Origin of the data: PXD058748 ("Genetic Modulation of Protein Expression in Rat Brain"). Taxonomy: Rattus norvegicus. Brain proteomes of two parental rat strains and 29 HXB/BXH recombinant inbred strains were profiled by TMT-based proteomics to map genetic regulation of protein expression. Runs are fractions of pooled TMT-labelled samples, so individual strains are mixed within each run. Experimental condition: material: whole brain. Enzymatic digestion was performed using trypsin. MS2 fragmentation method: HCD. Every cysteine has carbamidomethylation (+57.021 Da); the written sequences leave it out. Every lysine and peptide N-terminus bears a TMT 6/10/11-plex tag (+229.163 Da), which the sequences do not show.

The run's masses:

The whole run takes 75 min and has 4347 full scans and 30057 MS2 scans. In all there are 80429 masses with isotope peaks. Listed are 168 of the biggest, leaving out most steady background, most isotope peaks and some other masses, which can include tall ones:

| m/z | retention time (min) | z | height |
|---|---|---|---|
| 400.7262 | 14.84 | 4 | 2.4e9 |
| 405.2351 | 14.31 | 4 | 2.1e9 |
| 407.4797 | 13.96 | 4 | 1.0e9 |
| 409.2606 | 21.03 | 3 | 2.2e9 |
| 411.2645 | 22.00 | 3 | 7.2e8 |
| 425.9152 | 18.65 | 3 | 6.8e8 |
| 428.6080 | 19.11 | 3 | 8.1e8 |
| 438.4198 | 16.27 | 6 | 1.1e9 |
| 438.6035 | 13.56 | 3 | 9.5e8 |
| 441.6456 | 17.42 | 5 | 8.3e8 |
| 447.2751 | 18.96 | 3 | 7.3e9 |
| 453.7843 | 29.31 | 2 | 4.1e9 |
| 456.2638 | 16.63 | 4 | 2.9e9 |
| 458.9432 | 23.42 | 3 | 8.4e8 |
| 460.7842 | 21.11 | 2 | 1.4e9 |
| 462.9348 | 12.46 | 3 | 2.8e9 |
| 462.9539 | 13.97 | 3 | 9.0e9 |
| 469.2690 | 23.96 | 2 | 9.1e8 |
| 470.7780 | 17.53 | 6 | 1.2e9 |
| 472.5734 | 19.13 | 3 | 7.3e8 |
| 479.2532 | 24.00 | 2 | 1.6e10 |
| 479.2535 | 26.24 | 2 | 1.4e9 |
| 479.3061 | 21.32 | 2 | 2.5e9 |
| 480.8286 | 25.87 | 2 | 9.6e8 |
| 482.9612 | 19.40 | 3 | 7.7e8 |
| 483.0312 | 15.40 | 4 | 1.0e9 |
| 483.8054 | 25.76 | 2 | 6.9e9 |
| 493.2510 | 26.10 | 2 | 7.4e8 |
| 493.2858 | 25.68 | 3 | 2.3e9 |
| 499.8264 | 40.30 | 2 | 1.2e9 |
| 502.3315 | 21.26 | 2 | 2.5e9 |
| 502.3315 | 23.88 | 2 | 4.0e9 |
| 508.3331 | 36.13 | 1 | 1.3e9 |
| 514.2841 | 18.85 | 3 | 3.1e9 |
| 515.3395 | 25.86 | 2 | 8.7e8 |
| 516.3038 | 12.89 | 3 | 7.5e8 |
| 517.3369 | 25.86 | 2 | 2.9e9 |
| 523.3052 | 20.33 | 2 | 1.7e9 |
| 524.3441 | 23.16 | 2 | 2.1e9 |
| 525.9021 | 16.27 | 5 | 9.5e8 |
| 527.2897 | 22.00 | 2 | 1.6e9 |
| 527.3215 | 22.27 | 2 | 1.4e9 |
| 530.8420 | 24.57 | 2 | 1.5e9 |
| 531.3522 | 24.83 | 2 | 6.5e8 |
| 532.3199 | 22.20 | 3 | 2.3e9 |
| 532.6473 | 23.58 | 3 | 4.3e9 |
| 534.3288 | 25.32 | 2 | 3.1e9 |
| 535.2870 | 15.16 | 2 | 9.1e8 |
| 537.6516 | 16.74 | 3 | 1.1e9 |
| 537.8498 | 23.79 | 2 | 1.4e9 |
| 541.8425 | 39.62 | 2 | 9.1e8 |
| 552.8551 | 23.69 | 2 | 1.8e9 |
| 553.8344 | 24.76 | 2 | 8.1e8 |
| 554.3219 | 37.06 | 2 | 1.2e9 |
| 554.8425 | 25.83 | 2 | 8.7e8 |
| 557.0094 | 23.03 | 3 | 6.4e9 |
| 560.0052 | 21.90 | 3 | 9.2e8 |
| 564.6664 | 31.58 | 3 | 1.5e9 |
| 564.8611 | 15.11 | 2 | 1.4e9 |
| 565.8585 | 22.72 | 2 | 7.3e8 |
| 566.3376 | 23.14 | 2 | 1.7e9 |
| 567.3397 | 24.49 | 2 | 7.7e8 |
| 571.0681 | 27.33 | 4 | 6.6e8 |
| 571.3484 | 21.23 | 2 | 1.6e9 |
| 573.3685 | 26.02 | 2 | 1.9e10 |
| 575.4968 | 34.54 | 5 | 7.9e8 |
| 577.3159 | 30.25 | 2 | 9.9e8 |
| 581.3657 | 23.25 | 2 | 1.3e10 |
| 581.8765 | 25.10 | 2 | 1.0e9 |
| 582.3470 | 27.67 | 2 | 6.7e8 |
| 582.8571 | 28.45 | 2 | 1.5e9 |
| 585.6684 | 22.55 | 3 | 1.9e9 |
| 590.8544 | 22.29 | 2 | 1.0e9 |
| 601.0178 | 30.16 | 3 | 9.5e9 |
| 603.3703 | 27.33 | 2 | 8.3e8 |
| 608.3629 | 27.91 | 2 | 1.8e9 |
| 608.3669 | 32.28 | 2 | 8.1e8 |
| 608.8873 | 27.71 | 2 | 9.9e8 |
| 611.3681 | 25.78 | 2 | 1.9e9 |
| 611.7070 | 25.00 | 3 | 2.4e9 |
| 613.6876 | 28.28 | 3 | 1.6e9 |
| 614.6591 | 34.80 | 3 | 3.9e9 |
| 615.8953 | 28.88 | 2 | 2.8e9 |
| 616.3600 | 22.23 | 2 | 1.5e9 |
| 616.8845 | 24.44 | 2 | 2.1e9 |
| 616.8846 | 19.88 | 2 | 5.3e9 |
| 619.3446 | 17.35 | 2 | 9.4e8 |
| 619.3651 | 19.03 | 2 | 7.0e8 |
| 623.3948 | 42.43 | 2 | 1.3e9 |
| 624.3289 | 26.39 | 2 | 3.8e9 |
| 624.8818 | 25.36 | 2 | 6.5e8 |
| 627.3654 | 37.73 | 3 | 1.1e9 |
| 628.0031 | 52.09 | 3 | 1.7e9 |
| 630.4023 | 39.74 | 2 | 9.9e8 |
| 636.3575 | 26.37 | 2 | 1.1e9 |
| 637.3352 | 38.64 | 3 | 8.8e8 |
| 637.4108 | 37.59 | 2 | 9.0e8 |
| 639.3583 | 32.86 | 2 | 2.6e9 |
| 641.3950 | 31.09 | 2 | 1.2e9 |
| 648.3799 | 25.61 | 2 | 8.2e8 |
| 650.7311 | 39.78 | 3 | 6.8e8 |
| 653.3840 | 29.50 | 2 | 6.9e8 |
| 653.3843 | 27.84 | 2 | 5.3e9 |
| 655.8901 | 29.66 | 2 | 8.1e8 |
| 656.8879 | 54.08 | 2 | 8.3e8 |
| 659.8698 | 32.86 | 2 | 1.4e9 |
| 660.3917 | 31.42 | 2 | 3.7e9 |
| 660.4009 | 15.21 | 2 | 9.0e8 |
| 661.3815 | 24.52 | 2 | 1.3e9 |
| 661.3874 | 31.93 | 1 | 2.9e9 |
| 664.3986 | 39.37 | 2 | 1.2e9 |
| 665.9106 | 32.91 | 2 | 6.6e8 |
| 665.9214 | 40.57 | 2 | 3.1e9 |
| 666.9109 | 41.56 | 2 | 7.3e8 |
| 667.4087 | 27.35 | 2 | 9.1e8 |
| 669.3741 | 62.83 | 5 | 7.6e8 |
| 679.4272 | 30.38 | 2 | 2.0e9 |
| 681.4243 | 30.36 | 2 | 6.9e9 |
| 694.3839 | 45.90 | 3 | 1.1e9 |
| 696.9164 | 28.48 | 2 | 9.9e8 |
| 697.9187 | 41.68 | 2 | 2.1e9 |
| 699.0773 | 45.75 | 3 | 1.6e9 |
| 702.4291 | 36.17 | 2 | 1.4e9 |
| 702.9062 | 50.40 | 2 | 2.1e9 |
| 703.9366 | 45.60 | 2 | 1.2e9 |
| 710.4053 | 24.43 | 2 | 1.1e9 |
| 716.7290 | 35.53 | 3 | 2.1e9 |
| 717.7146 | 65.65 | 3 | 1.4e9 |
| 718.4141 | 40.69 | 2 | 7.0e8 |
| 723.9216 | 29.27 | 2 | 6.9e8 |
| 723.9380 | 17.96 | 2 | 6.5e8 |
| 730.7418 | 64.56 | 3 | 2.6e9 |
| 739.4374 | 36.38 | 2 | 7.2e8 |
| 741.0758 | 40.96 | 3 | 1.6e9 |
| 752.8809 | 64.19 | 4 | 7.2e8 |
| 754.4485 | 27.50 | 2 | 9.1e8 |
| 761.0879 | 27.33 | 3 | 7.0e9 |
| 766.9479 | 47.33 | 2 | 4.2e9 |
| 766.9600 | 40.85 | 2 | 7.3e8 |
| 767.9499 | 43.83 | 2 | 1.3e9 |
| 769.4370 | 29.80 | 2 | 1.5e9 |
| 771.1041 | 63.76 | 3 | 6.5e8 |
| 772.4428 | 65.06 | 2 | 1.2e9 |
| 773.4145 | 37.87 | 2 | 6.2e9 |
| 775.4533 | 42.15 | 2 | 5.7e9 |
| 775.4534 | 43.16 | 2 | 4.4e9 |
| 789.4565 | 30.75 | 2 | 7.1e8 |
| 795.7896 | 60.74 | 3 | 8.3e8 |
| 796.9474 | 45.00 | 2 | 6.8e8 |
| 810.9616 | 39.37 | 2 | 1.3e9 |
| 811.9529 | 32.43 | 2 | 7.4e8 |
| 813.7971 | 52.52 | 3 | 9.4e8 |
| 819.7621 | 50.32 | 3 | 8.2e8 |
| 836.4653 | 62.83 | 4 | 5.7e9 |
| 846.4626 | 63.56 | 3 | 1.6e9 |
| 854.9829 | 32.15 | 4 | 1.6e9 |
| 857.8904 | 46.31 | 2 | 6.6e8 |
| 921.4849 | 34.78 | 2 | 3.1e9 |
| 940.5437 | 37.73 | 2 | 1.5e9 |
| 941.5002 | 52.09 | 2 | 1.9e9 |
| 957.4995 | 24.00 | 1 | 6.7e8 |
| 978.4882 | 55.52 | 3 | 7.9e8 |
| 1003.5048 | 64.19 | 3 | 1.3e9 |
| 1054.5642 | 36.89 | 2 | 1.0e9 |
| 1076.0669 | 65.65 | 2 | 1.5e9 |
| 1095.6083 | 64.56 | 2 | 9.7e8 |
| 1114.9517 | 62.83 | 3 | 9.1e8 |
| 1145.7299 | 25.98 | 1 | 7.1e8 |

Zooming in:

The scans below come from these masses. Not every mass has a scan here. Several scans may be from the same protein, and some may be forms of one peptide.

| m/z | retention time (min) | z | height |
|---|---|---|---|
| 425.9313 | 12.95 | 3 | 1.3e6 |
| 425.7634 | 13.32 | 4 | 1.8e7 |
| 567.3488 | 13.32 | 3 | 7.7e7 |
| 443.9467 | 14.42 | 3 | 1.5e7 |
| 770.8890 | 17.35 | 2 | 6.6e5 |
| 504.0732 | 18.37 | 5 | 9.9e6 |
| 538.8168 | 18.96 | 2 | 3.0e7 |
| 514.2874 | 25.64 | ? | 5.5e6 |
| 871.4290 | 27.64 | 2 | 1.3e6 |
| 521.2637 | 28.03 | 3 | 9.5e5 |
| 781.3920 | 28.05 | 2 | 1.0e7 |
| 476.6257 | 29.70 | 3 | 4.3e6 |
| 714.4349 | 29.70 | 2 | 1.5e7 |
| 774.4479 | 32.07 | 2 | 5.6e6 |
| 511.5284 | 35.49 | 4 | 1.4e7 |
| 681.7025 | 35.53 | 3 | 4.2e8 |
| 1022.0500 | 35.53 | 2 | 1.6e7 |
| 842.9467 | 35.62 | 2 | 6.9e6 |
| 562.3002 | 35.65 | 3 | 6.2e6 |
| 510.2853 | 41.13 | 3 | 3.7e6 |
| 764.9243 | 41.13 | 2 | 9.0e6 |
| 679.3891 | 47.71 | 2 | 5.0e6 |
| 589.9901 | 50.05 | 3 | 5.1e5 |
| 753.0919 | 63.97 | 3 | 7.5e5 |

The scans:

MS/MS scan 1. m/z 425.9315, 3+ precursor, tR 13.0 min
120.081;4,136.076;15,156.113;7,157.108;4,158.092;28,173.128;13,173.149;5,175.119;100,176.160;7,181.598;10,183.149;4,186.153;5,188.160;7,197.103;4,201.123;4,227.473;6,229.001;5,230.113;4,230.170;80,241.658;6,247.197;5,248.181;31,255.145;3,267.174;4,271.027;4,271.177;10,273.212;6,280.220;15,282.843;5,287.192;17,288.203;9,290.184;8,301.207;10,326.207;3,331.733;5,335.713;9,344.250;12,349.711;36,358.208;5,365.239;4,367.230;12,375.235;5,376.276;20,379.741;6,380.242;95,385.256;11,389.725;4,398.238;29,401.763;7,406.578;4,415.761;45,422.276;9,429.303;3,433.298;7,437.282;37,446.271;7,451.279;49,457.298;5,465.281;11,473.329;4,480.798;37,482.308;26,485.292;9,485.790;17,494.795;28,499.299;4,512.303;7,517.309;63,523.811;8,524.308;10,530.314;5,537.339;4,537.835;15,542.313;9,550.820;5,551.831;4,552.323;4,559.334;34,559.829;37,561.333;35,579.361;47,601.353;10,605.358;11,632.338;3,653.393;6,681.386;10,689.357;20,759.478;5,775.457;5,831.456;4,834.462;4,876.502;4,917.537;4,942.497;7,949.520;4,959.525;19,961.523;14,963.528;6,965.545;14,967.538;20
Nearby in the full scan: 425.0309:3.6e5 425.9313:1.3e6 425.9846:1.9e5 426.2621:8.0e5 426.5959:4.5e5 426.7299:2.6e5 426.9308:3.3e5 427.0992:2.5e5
Best candidate: KGDAASLR - very high
Peak labels: y1-H2O 157.108, y1-NH3 158.092, y1 175.119, internal-AAS 230.113, whole tag 230.170, y2-NH3 271.177, y2 288.203, y3-NH3 358.208, y3 375.235, b3++ 380.242, b4++ 415.761, y4 446.271, b5++ 451.279, b6-H2O++ 485.790, b6++ 494.795, y5-H2O 499.299, y5 517.309, y6 632.338, y7 689.357, b3 759.478

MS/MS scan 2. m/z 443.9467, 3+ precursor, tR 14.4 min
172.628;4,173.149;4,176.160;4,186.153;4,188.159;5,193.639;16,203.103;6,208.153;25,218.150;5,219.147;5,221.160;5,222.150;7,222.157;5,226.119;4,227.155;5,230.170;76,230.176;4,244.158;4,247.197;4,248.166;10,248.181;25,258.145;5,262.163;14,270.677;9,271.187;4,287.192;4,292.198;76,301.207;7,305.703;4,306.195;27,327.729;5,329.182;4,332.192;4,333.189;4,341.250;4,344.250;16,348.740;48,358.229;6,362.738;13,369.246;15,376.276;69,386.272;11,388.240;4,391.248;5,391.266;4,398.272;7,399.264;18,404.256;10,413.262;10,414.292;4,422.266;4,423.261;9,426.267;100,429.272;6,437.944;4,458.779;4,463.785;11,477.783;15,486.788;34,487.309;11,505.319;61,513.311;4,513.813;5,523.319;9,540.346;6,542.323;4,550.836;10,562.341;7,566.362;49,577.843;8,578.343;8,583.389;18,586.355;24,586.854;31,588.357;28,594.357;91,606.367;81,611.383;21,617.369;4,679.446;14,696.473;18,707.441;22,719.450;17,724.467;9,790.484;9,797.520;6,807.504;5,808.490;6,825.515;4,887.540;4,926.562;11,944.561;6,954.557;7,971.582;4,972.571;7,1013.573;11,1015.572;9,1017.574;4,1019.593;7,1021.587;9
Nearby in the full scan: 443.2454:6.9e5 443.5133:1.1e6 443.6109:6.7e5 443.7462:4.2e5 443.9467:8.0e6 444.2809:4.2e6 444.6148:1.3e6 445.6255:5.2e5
Best candidate: RGPALTEK - very high
Peak labels: b1++ 193.639, b2++ 222.150, internal-GPA 226.119, whole tag 230.170, y2-H2O++ 244.158, b3-NH3++ 262.163, b3++ 270.677, b4++ 306.195, b5++ 362.738, y1 376.276, b1 386.272, b6-H2O++ 404.256, b6++ 413.262, b2-NH3 426.267, parent-H2O+++ 437.944, b7++ 477.783, y2-H2O 487.309, y2 505.319, b3-NH3 523.319, b3 540.346, a4 583.389, y3-H2O 588.357, b4-NH3 594.357, y3 606.367, b4 611.383, a5 696.473, b5-NH3 707.441, y4 719.450, b5 724.467, y5 790.484, a6 797.520, b6-H2O 807.504, b6-NH3 808.490, b6 825.515, y6 887.540, a7 926.562, y7 944.561, b7 954.557

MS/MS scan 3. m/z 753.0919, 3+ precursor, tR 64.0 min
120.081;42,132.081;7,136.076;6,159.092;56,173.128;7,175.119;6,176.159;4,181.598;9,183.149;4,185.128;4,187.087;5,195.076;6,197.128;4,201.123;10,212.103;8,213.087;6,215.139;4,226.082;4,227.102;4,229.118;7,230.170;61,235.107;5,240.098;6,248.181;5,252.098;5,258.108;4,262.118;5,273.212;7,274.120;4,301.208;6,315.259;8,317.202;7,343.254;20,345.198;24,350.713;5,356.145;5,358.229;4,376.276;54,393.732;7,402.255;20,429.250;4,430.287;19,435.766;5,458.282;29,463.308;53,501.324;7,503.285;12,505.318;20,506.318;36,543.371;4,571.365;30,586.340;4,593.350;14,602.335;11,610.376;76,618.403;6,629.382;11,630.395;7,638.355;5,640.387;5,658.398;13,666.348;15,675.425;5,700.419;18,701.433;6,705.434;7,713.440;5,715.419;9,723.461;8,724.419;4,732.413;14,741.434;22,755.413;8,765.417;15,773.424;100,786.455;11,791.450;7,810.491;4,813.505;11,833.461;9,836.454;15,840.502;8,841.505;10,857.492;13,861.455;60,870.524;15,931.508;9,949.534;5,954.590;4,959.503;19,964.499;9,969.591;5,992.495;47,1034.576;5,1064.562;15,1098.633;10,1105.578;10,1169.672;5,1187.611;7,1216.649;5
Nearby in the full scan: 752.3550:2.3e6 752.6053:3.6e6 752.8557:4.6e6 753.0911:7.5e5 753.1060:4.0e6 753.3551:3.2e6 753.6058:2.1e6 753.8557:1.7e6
Best candidate: TAAELAAIAGESELAASLALR - high
Peak labels: y1 175.119, whole tag 230.170, b2 402.255, b4 602.335, y6 630.395, y7 701.433, b5 715.419, b6 786.455, b7 857.492, b10 1098.633, y12 1216.649

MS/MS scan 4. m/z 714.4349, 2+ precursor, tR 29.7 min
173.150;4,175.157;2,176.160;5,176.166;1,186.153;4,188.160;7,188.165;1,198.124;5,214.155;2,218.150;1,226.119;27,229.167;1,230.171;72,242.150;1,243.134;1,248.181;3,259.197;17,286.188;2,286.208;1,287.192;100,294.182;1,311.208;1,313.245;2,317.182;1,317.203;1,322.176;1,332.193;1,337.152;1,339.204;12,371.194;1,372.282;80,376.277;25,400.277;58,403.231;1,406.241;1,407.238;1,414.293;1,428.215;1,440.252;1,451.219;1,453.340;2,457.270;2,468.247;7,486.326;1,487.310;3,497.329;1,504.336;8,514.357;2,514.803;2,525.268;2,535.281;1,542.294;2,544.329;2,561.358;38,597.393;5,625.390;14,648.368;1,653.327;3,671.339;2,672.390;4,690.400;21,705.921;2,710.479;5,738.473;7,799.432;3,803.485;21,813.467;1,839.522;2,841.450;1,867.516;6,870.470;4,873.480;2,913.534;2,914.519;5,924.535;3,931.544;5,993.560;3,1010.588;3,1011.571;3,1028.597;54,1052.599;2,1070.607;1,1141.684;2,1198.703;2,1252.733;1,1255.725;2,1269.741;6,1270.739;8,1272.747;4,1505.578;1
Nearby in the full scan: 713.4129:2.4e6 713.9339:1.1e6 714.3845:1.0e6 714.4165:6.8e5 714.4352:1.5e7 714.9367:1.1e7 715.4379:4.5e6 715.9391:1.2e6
Best candidate: GIPQLEGQK - very high
Peak labels: internal-PQ-CO 198.124, internal-QL-CO 214.155, internal-PQ 226.119, whole tag 230.171, internal-QL 242.150, internal-LE 243.134, a1 259.197, b1 287.192, internal-IPQ 339.204, internal-QLE 371.194, a2 372.282, y1 376.277, b2 400.277, internal-QLEG 428.215, y6-H2O++ 457.270, internal-PQLE 468.247, y2-H2O 486.326, y2-NH3 487.310, b3 497.329, y2 504.336, y7++ 514.803, internal-PQLEG 525.268, y3-NH3 544.329, y3 561.358, a4 597.393, b4 625.390, internal-PQLEGQ 653.327, y4-H2O 672.390, y4 690.400, parent-NH3++ 705.921, a5 710.479, b5 738.473, y5 803.485, a6 839.522, b6 867.516, y6-H2O 913.534, y6-NH3 914.519, b7 924.535, y6 931.544, y7-H2O 1010.588, y7-NH3 1011.571, y7 1028.597, b8 1052.599, y8 1141.684

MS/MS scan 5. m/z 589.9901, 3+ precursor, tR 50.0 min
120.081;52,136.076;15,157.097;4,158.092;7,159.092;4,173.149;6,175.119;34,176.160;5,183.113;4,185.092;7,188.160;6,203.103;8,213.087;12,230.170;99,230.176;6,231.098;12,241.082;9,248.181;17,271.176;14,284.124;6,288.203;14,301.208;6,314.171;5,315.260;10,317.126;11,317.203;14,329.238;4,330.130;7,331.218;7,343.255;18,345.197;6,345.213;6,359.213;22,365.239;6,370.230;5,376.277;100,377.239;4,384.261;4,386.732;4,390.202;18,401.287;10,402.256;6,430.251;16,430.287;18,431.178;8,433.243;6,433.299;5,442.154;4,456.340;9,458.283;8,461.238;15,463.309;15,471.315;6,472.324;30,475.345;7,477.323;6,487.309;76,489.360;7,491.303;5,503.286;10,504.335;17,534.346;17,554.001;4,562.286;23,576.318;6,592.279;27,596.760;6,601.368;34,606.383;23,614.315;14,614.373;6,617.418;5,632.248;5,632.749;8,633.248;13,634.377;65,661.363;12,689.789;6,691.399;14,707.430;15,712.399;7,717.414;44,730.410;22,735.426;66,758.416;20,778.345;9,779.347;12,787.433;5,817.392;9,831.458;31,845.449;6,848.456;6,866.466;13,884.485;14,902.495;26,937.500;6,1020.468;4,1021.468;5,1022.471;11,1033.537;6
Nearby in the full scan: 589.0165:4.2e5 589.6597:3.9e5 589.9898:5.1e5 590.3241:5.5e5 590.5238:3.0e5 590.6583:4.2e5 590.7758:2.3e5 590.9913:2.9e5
Best candidate: SLGFTMATEEAIIR - very high
Peak labels: imm(F) 120.081, y1-NH3 158.092, y1 175.119, internal-TE-CO 203.103, internal-TE-H2O 213.087, whole tag 230.170, internal-TE 231.098, y2-NH3 271.176, y2 288.203, internal-EAI 314.171, b1 317.203, internal-EEA 330.130, y3-NH3 384.261, y3 401.287, b2 430.287, internal-ATEE 431.178, y4 472.324, b3 487.309, y5 601.368, a4 606.383, b4 634.377, a5 707.430, y6-H2O 712.399, b5-H2O 717.414, y6 730.410, b5 735.426, y7 831.458, b6-H2O 848.456, b6 866.466, y8-H2O 884.485, y8 902.495, b7 937.500, y9 1033.537

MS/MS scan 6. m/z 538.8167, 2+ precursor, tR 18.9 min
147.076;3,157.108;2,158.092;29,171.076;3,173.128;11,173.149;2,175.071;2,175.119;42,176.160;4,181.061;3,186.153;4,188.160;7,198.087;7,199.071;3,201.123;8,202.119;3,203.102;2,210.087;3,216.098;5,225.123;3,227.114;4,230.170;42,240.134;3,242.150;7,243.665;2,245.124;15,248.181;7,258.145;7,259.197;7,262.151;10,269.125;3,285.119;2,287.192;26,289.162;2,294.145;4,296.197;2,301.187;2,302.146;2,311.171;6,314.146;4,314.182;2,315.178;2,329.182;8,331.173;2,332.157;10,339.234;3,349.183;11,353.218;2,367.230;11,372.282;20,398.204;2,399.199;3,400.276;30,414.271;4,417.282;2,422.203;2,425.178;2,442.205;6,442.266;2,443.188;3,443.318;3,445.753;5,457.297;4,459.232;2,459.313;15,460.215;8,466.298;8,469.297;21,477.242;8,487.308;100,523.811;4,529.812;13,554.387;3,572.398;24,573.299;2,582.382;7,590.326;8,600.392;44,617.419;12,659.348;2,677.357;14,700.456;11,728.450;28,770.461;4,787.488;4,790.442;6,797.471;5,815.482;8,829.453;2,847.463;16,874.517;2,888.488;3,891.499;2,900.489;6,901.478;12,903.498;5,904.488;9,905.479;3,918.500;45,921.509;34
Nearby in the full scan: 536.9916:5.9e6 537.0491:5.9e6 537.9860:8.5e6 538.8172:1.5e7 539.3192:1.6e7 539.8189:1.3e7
Best candidate: GLSLQSSR - very high
Peak labels: internal-SS-CO 147.076, y1-H2O 157.108, y1-NH3 158.092, internal-LS-CO 173.128, internal-SS 175.071, y1 175.119, internal-QS-H2O 198.087, internal-LS 201.123, internal-QS 216.098, whole tag 230.170, internal-LQ 242.150, y2-NH3 245.124, a1 259.197, y2 262.151, b1 287.192, internal-SLQ-H2O 311.171, internal-SLQ 329.182, y3-H2O 331.173, y3-NH3 332.157, y3 349.183, a2 372.282, b2 400.276, internal-LSLQ 442.266, y4-H2O 459.232, a3 459.313, y4-NH3 460.215, b3-H2O 469.297, y4 477.242, b3 487.308, parent-H2O++ 529.812, a4 572.398, y5-NH3 573.299, b4-H2O 582.382, y5 590.326, b4 600.392, y6-H2O 659.348, y6 677.357, a5 700.456, b5 728.450, a6 787.488, y7 790.442, b6-H2O 797.471, b6 815.482

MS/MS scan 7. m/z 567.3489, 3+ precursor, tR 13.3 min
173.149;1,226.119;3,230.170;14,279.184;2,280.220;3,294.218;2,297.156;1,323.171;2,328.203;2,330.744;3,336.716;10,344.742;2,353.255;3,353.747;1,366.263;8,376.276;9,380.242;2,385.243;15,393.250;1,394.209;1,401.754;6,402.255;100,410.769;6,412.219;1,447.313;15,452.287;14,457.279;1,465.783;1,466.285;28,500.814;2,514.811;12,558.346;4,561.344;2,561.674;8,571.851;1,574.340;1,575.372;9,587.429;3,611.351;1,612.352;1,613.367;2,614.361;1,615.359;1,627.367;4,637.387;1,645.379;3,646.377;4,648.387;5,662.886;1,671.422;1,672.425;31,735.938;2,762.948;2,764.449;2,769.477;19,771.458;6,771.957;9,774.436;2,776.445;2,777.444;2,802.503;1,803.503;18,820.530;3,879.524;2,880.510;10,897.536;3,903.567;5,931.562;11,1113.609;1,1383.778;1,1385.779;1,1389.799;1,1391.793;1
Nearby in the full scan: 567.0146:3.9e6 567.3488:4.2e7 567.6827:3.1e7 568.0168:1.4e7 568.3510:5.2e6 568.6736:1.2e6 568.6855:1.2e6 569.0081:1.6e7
Best candidate: KTDQPPQAK - very high
Peak labels: internal-QP 226.119, whole tag 230.170, b1++ 294.218, internal-PQA 297.156, internal-QPP 323.171, y4-NH3++ 328.203, y4++ 336.716, b2++ 344.742, y1 376.276, y5++ 385.243, b3-H2O++ 393.250, internal-PPQA 394.209, b3++ 402.255, y2 447.313, b4-H2O++ 457.279, b4++ 466.285, b5++ 514.811, y3-NH3 558.346, parent-H2O+++ 561.344, parent-NH3+++ 561.674, y3 575.372, b1 587.429, b7++ 627.367, b8++ 662.886, y4 672.425, y5 769.477, b3 803.503, y6-NH3 880.510, y6 897.536, a4 903.567, b4 931.562, y8 1113.609

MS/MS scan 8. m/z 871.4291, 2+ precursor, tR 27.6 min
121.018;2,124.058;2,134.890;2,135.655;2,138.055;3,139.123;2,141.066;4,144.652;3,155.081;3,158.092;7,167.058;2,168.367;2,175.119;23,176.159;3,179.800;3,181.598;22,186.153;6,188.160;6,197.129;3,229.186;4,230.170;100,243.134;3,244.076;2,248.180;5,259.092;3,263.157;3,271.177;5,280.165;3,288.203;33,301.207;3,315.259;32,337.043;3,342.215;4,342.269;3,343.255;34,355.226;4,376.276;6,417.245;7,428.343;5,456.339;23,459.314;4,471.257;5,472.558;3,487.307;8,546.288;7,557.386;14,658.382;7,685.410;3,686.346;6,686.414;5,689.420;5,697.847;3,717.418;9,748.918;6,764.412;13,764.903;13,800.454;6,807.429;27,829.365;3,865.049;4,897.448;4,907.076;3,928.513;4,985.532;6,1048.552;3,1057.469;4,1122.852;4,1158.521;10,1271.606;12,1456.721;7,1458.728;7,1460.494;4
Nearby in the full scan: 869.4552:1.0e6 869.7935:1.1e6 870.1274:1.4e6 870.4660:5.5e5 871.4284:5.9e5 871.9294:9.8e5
Best candidate: ILTCM(+15.99)QGM(+15.99)EEIR - very high
Peak labels: y1-NH3 158.092, y1 175.119, whole tag 230.170, y2-NH3 271.177, y2 288.203, a1 315.259, b1 343.255, y3 417.245, a2 428.343, b2 456.339, y4 546.288, b3 557.386, y6-CH4SO 686.346, a4 689.420, b4 717.418, b5-CH4SO 800.454, b6-CH4SO 928.513, b7-CH4SO 985.532

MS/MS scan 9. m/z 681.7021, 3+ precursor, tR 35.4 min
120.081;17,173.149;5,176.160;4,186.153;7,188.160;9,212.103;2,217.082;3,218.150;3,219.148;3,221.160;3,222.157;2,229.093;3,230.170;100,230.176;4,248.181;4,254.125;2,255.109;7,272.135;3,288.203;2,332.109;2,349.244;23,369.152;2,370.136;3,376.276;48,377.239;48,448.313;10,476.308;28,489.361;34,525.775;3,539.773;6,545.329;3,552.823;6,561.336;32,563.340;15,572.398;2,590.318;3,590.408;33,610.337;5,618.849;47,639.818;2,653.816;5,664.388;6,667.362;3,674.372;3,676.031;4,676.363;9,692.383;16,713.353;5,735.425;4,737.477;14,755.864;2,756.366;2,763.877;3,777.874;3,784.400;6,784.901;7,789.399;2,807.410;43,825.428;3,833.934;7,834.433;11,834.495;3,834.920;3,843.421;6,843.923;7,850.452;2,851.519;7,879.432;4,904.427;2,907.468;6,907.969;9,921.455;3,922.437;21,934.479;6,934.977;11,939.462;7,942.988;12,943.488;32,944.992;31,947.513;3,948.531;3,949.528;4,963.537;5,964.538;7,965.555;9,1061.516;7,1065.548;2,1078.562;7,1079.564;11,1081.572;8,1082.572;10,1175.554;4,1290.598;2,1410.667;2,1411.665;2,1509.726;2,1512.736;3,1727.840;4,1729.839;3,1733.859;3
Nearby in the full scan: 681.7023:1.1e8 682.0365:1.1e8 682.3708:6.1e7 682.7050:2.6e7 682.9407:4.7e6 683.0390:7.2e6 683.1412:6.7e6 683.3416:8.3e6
Best candidate: FVSEDDRNNFTLK - very high
Peak labels: imm(F) 120.081, internal-SE 217.082, internal-NN 229.093, whole tag 230.170, internal-DR 272.135, internal-SED 332.109, a1 349.244, y1 376.276, b1 377.239, a2 448.313, b2 476.308, y2 489.361, b7++ 539.773, b3-H2O 545.329, y7-NH3++ 552.823, y7++ 561.336, b3 563.340, y3-H2O 572.398, y3 590.408, y8-NH3++ 610.337, y8++ 618.849, b9++ 653.816, a4 664.388, y9-H2O++ 667.362, b4-H2O 674.372, parent-NH3+++ 676.031, y9++ 676.363, b4 692.383, y4 737.477, b11++ 777.874, y11++ 784.400, y11++ isotope 784.901, b5-H2O 789.399, b5 807.410, y12-NH3++ 825.428, y12++ 833.934, y12++ isotope 834.433, y5-NH3 834.495, y5 851.519, b6-H2O 904.427, b6 922.437, y6-NH3 948.531, y6-NH3 isotope 949.528, y6 965.555, b7-NH3 1061.516, b8-NH3 1175.554

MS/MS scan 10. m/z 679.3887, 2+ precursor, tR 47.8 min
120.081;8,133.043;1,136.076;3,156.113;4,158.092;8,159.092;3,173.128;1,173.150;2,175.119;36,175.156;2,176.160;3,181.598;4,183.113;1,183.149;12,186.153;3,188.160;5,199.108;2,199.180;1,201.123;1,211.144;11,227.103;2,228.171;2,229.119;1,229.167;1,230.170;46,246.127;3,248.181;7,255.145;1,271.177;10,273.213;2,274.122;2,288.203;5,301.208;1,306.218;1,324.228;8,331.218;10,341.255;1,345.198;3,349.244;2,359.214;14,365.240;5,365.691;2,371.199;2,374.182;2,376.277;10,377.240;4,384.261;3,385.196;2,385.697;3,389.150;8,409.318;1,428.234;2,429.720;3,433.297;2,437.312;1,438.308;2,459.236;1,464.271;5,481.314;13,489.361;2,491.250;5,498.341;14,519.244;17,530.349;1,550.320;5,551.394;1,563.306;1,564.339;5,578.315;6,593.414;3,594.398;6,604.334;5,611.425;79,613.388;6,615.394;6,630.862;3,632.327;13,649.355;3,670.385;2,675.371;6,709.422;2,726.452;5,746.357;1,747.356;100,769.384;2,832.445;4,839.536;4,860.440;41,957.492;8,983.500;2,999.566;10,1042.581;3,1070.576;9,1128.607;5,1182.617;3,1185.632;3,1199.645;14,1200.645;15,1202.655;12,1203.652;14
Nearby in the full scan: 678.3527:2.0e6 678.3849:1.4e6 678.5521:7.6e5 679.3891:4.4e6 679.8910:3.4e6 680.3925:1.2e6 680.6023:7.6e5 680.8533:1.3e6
Best candidate: ECLDLPLLR - very high
Peak labels: imm(C(cam)) 133.043, y1-NH3 158.092, y1 175.119, internal-LP-CO 183.149, internal-LD-CO 201.123, internal-LP 211.144, internal-LD 229.119, whole tag 230.170, internal-CL-CO 246.127, y2-NH3 271.177, internal-CL 274.122, y2 288.203, y5++ 306.218, internal-LPL 324.228, a1 331.218, b1 359.214, y3-NH3 384.261, internal-CLD 389.150, internal-LPLL 437.312, y4-NH3 481.314, a2 491.250, y4 498.341, b2 519.244, y5-NH3 594.398, a3 604.334, y5 611.425, b3 632.327, parent-H2O++ 670.385, y6-NH3 709.422, y6 726.452, b4 747.356, a5 832.445, y7 839.536, b5 860.440, b6 957.492, y8 999.566, a7 1042.581, b7 1070.576

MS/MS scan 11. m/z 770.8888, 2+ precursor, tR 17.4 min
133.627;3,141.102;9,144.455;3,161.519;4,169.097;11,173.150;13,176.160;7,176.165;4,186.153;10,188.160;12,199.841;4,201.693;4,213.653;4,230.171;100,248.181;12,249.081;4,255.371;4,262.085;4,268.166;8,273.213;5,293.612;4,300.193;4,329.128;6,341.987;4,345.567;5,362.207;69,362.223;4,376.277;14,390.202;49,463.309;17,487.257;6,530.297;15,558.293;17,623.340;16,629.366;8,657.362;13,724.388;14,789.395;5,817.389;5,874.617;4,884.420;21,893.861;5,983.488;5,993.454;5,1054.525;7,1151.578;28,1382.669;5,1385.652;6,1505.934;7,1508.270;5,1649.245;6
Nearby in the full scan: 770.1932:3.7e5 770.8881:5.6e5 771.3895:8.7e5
Best candidate: CPAVCTCSK - very high
Peak labels: internal-PA-CO 141.102, internal-PA 169.097, whole tag 230.171, internal-CT 262.085, internal-PAV 268.166, a1 362.207, y1 376.277, b1 390.202, y2 463.309, b2 487.257, a3 530.297, b3 558.293, y3 623.340, a4 629.366, b4 657.362, y4 724.388, a5 789.395, b5 817.389, y5 884.420, y6 983.488, y7 1054.525, y8 1151.578

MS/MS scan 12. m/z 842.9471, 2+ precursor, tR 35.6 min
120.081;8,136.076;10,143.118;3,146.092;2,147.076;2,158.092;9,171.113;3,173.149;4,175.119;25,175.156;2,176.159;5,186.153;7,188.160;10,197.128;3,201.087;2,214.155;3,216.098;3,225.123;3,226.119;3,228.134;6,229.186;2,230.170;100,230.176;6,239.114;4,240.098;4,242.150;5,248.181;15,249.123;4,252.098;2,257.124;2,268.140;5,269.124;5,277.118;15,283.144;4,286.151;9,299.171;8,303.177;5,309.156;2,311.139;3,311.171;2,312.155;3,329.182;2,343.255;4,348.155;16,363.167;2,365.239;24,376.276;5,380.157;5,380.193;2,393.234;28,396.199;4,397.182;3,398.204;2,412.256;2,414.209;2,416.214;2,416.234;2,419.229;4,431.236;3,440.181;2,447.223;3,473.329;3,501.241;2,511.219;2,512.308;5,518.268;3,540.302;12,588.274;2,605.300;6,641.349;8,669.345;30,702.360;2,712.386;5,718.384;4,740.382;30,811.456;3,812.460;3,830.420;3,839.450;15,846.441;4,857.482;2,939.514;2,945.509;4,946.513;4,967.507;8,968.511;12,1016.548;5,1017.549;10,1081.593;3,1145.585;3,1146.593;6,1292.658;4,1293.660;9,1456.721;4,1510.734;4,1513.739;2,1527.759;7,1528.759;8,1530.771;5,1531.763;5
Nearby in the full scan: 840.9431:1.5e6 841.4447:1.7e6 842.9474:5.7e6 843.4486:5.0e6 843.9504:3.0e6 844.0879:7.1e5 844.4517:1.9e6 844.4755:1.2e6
Best candidate: YFEAVQLSSQQR - very high
Peak labels: imm(F) 120.081, imm(Y) 136.076, y1-NH3 158.092, y1 175.119, whole tag 230.170, y2-NH3 286.151, internal-AVQ 299.171, y2 303.177, internal-QLS-H2O 311.171, internal-QLS 329.182, internal-FEA 348.155, a1 365.239, b1 393.234, internal-AVQL 412.256, y3-NH3 414.209, internal-QLSS 416.214, y3 431.236, internal-FEAV 447.223, y4-NH3 501.241, a2 512.308, y4 518.268, b2 540.302, y5-NH3 588.274, y5 605.300, a3 641.349, b3 669.345, a4 712.386, y6 718.384, b4 740.382, a5 811.456, b5 839.450, y7 846.441, a6 939.514, y8 945.509, y8 isotope 946.513, b6 967.507, y9 1016.548, y10 1145.585, y11 1292.658

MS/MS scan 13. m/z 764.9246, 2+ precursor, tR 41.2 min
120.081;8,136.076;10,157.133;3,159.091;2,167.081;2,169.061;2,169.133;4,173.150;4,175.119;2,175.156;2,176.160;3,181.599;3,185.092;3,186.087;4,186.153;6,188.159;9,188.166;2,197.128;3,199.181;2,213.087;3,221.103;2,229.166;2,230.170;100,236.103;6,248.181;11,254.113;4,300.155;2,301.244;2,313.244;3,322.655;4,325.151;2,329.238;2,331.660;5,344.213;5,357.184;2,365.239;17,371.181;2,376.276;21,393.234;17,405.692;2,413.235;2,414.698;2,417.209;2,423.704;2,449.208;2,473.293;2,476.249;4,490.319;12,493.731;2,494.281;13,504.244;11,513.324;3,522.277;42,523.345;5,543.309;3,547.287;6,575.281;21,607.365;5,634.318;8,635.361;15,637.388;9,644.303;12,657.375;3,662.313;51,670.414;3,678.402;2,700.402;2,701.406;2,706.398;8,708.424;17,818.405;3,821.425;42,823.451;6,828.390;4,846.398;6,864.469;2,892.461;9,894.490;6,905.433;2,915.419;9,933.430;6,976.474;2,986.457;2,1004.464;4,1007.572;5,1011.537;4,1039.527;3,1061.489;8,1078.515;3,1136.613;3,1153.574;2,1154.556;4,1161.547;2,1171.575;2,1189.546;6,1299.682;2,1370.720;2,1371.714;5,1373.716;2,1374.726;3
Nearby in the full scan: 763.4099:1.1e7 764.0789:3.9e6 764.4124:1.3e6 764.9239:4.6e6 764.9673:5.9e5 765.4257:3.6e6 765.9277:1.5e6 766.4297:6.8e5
Best candidate: YELADAFNK - very high
Peak labels: imm(F) 120.081, imm(Y) 136.076, whole tag 230.170, internal-LAD 300.155, a1 365.239, y1 376.276, b1 393.234, y2-NH3 473.293, y2 490.319, a2 494.281, b2 522.277, a3 607.365, b3 635.361, y3 637.388, a4 678.402, b4 706.398, y4 708.424, b5 821.425, y5 823.451, a6 864.469, b6 892.461, y6 894.490, y7 1007.572, a7 1011.537, b7 1039.527, y8 1136.613, b8 1153.574

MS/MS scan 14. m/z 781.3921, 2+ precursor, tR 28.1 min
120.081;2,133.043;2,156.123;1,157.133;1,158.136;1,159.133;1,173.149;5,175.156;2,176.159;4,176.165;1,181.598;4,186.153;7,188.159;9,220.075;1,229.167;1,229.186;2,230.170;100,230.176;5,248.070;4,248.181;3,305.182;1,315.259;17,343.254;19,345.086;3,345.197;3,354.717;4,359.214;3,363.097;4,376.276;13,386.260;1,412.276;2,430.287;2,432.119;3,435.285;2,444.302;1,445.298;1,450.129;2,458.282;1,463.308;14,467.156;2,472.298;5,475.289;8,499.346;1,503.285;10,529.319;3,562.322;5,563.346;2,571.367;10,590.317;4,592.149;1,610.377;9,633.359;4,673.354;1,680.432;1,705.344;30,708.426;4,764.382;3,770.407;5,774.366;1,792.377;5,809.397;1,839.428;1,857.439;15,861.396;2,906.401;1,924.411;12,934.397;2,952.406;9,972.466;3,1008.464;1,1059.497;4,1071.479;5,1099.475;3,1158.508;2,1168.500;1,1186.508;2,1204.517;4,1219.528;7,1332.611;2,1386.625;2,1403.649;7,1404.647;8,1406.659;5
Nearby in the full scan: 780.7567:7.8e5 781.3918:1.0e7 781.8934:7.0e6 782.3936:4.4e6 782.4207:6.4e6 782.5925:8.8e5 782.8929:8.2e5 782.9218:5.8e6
Best candidate: LCSDSCFSK - very high
Peak labels: imm(F) 120.081, imm(C(cam)) 133.043, internal-CS-CO 220.075, whole tag 230.170, internal-CS 248.070, a1 315.259, b1 343.254, internal-CSD-H2O 345.086, internal-CSD 363.097, y1 376.276, y2-H2O 445.298, internal-CSDS 450.129, y2 463.308, a2 475.289, b2 503.285, a3 562.322, b3 590.317, y3 610.377, b4 705.344, a5 764.382, y4 770.407, b5-H2O 774.366, b5 792.377, y5-H2O 839.428, y5 857.439, a6 924.411, b6-H2O 934.397, b6 952.406, y6 972.466, y7 1059.497, a7 1071.479, b7 1099.475, a8 1158.508, b8-H2O 1168.500, b8 1186.508, y8 1219.528

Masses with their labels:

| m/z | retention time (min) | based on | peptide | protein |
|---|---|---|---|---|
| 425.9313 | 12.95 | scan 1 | KGDAASLR | Gemin5 |
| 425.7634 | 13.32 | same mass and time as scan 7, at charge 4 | KTDQPPQAK | a variant or close relative of Hspa4 |
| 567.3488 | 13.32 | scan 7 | KTDQPPQAK | a variant or close relative of Hspa4 |
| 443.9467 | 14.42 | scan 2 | RGPALTEK | Ubr1 |
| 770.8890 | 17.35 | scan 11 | CPAVCTCSK | Lgi1 |
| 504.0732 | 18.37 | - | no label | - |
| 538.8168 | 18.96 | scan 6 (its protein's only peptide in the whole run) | GLSLQSSR | Fez1 (rests on one peptide) |
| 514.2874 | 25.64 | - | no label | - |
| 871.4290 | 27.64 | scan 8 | ILTCM(+15.99)QGM(+15.99)EEIR | Ubr1 |
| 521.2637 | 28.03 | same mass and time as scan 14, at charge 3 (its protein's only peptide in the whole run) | LCSDSCFSK | Zmym3 (rests on one peptide) |
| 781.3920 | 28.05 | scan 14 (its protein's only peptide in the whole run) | LCSDSCFSK | Zmym3 (rests on one peptide) |
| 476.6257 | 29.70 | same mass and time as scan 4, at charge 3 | GIPQLEGQK | Ubr1 |
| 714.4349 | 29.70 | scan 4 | GIPQLEGQK | Ubr1 |
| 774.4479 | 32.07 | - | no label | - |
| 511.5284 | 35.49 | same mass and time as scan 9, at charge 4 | FVSEDDRNNFTLK | Hspa4 |
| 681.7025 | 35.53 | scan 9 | FVSEDDRNNFTLK | Hspa4 |
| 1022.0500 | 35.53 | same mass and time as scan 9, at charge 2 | FVSEDDRNNFTLK | Hspa4 |
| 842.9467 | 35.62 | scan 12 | YFEAVQLSSQQR | Ubr1 |
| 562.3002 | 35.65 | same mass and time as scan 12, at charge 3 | YFEAVQLSSQQR | Ubr1 |
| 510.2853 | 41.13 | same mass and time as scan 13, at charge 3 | YELADAFNK | Ubr1 |
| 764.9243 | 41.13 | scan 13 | YELADAFNK | Ubr1 |
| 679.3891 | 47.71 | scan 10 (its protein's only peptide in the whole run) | ECLDLPLLR | Sytl2 (rests on one peptide) |
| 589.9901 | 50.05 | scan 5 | SLGFTMATEEAIIR | Mvp |
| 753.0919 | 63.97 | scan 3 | TAAELAAIAGESELAASLALR | Gemin5 |

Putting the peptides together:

- Scans 1 and 3: 2 peptides of Gem-associated protein 5 (Gemin5, D3ZGD0). These scans cover residues 1061-1089 of its 1498 residues.
- Scans 2, 4, 8, 12 and 13: 5 peptides of E3 ubiquitin-protein ligase (Ubr1, D5MTG9). These scans cover residues 508-519, 715-723, 967-975, 1089-1096 and 1174-1185 of its 1757 residues.
- Scans 7 and 9: 2 peptides of Heat shock 70 kDa protein 4 (Hspa4, O88600) or of its close relatives.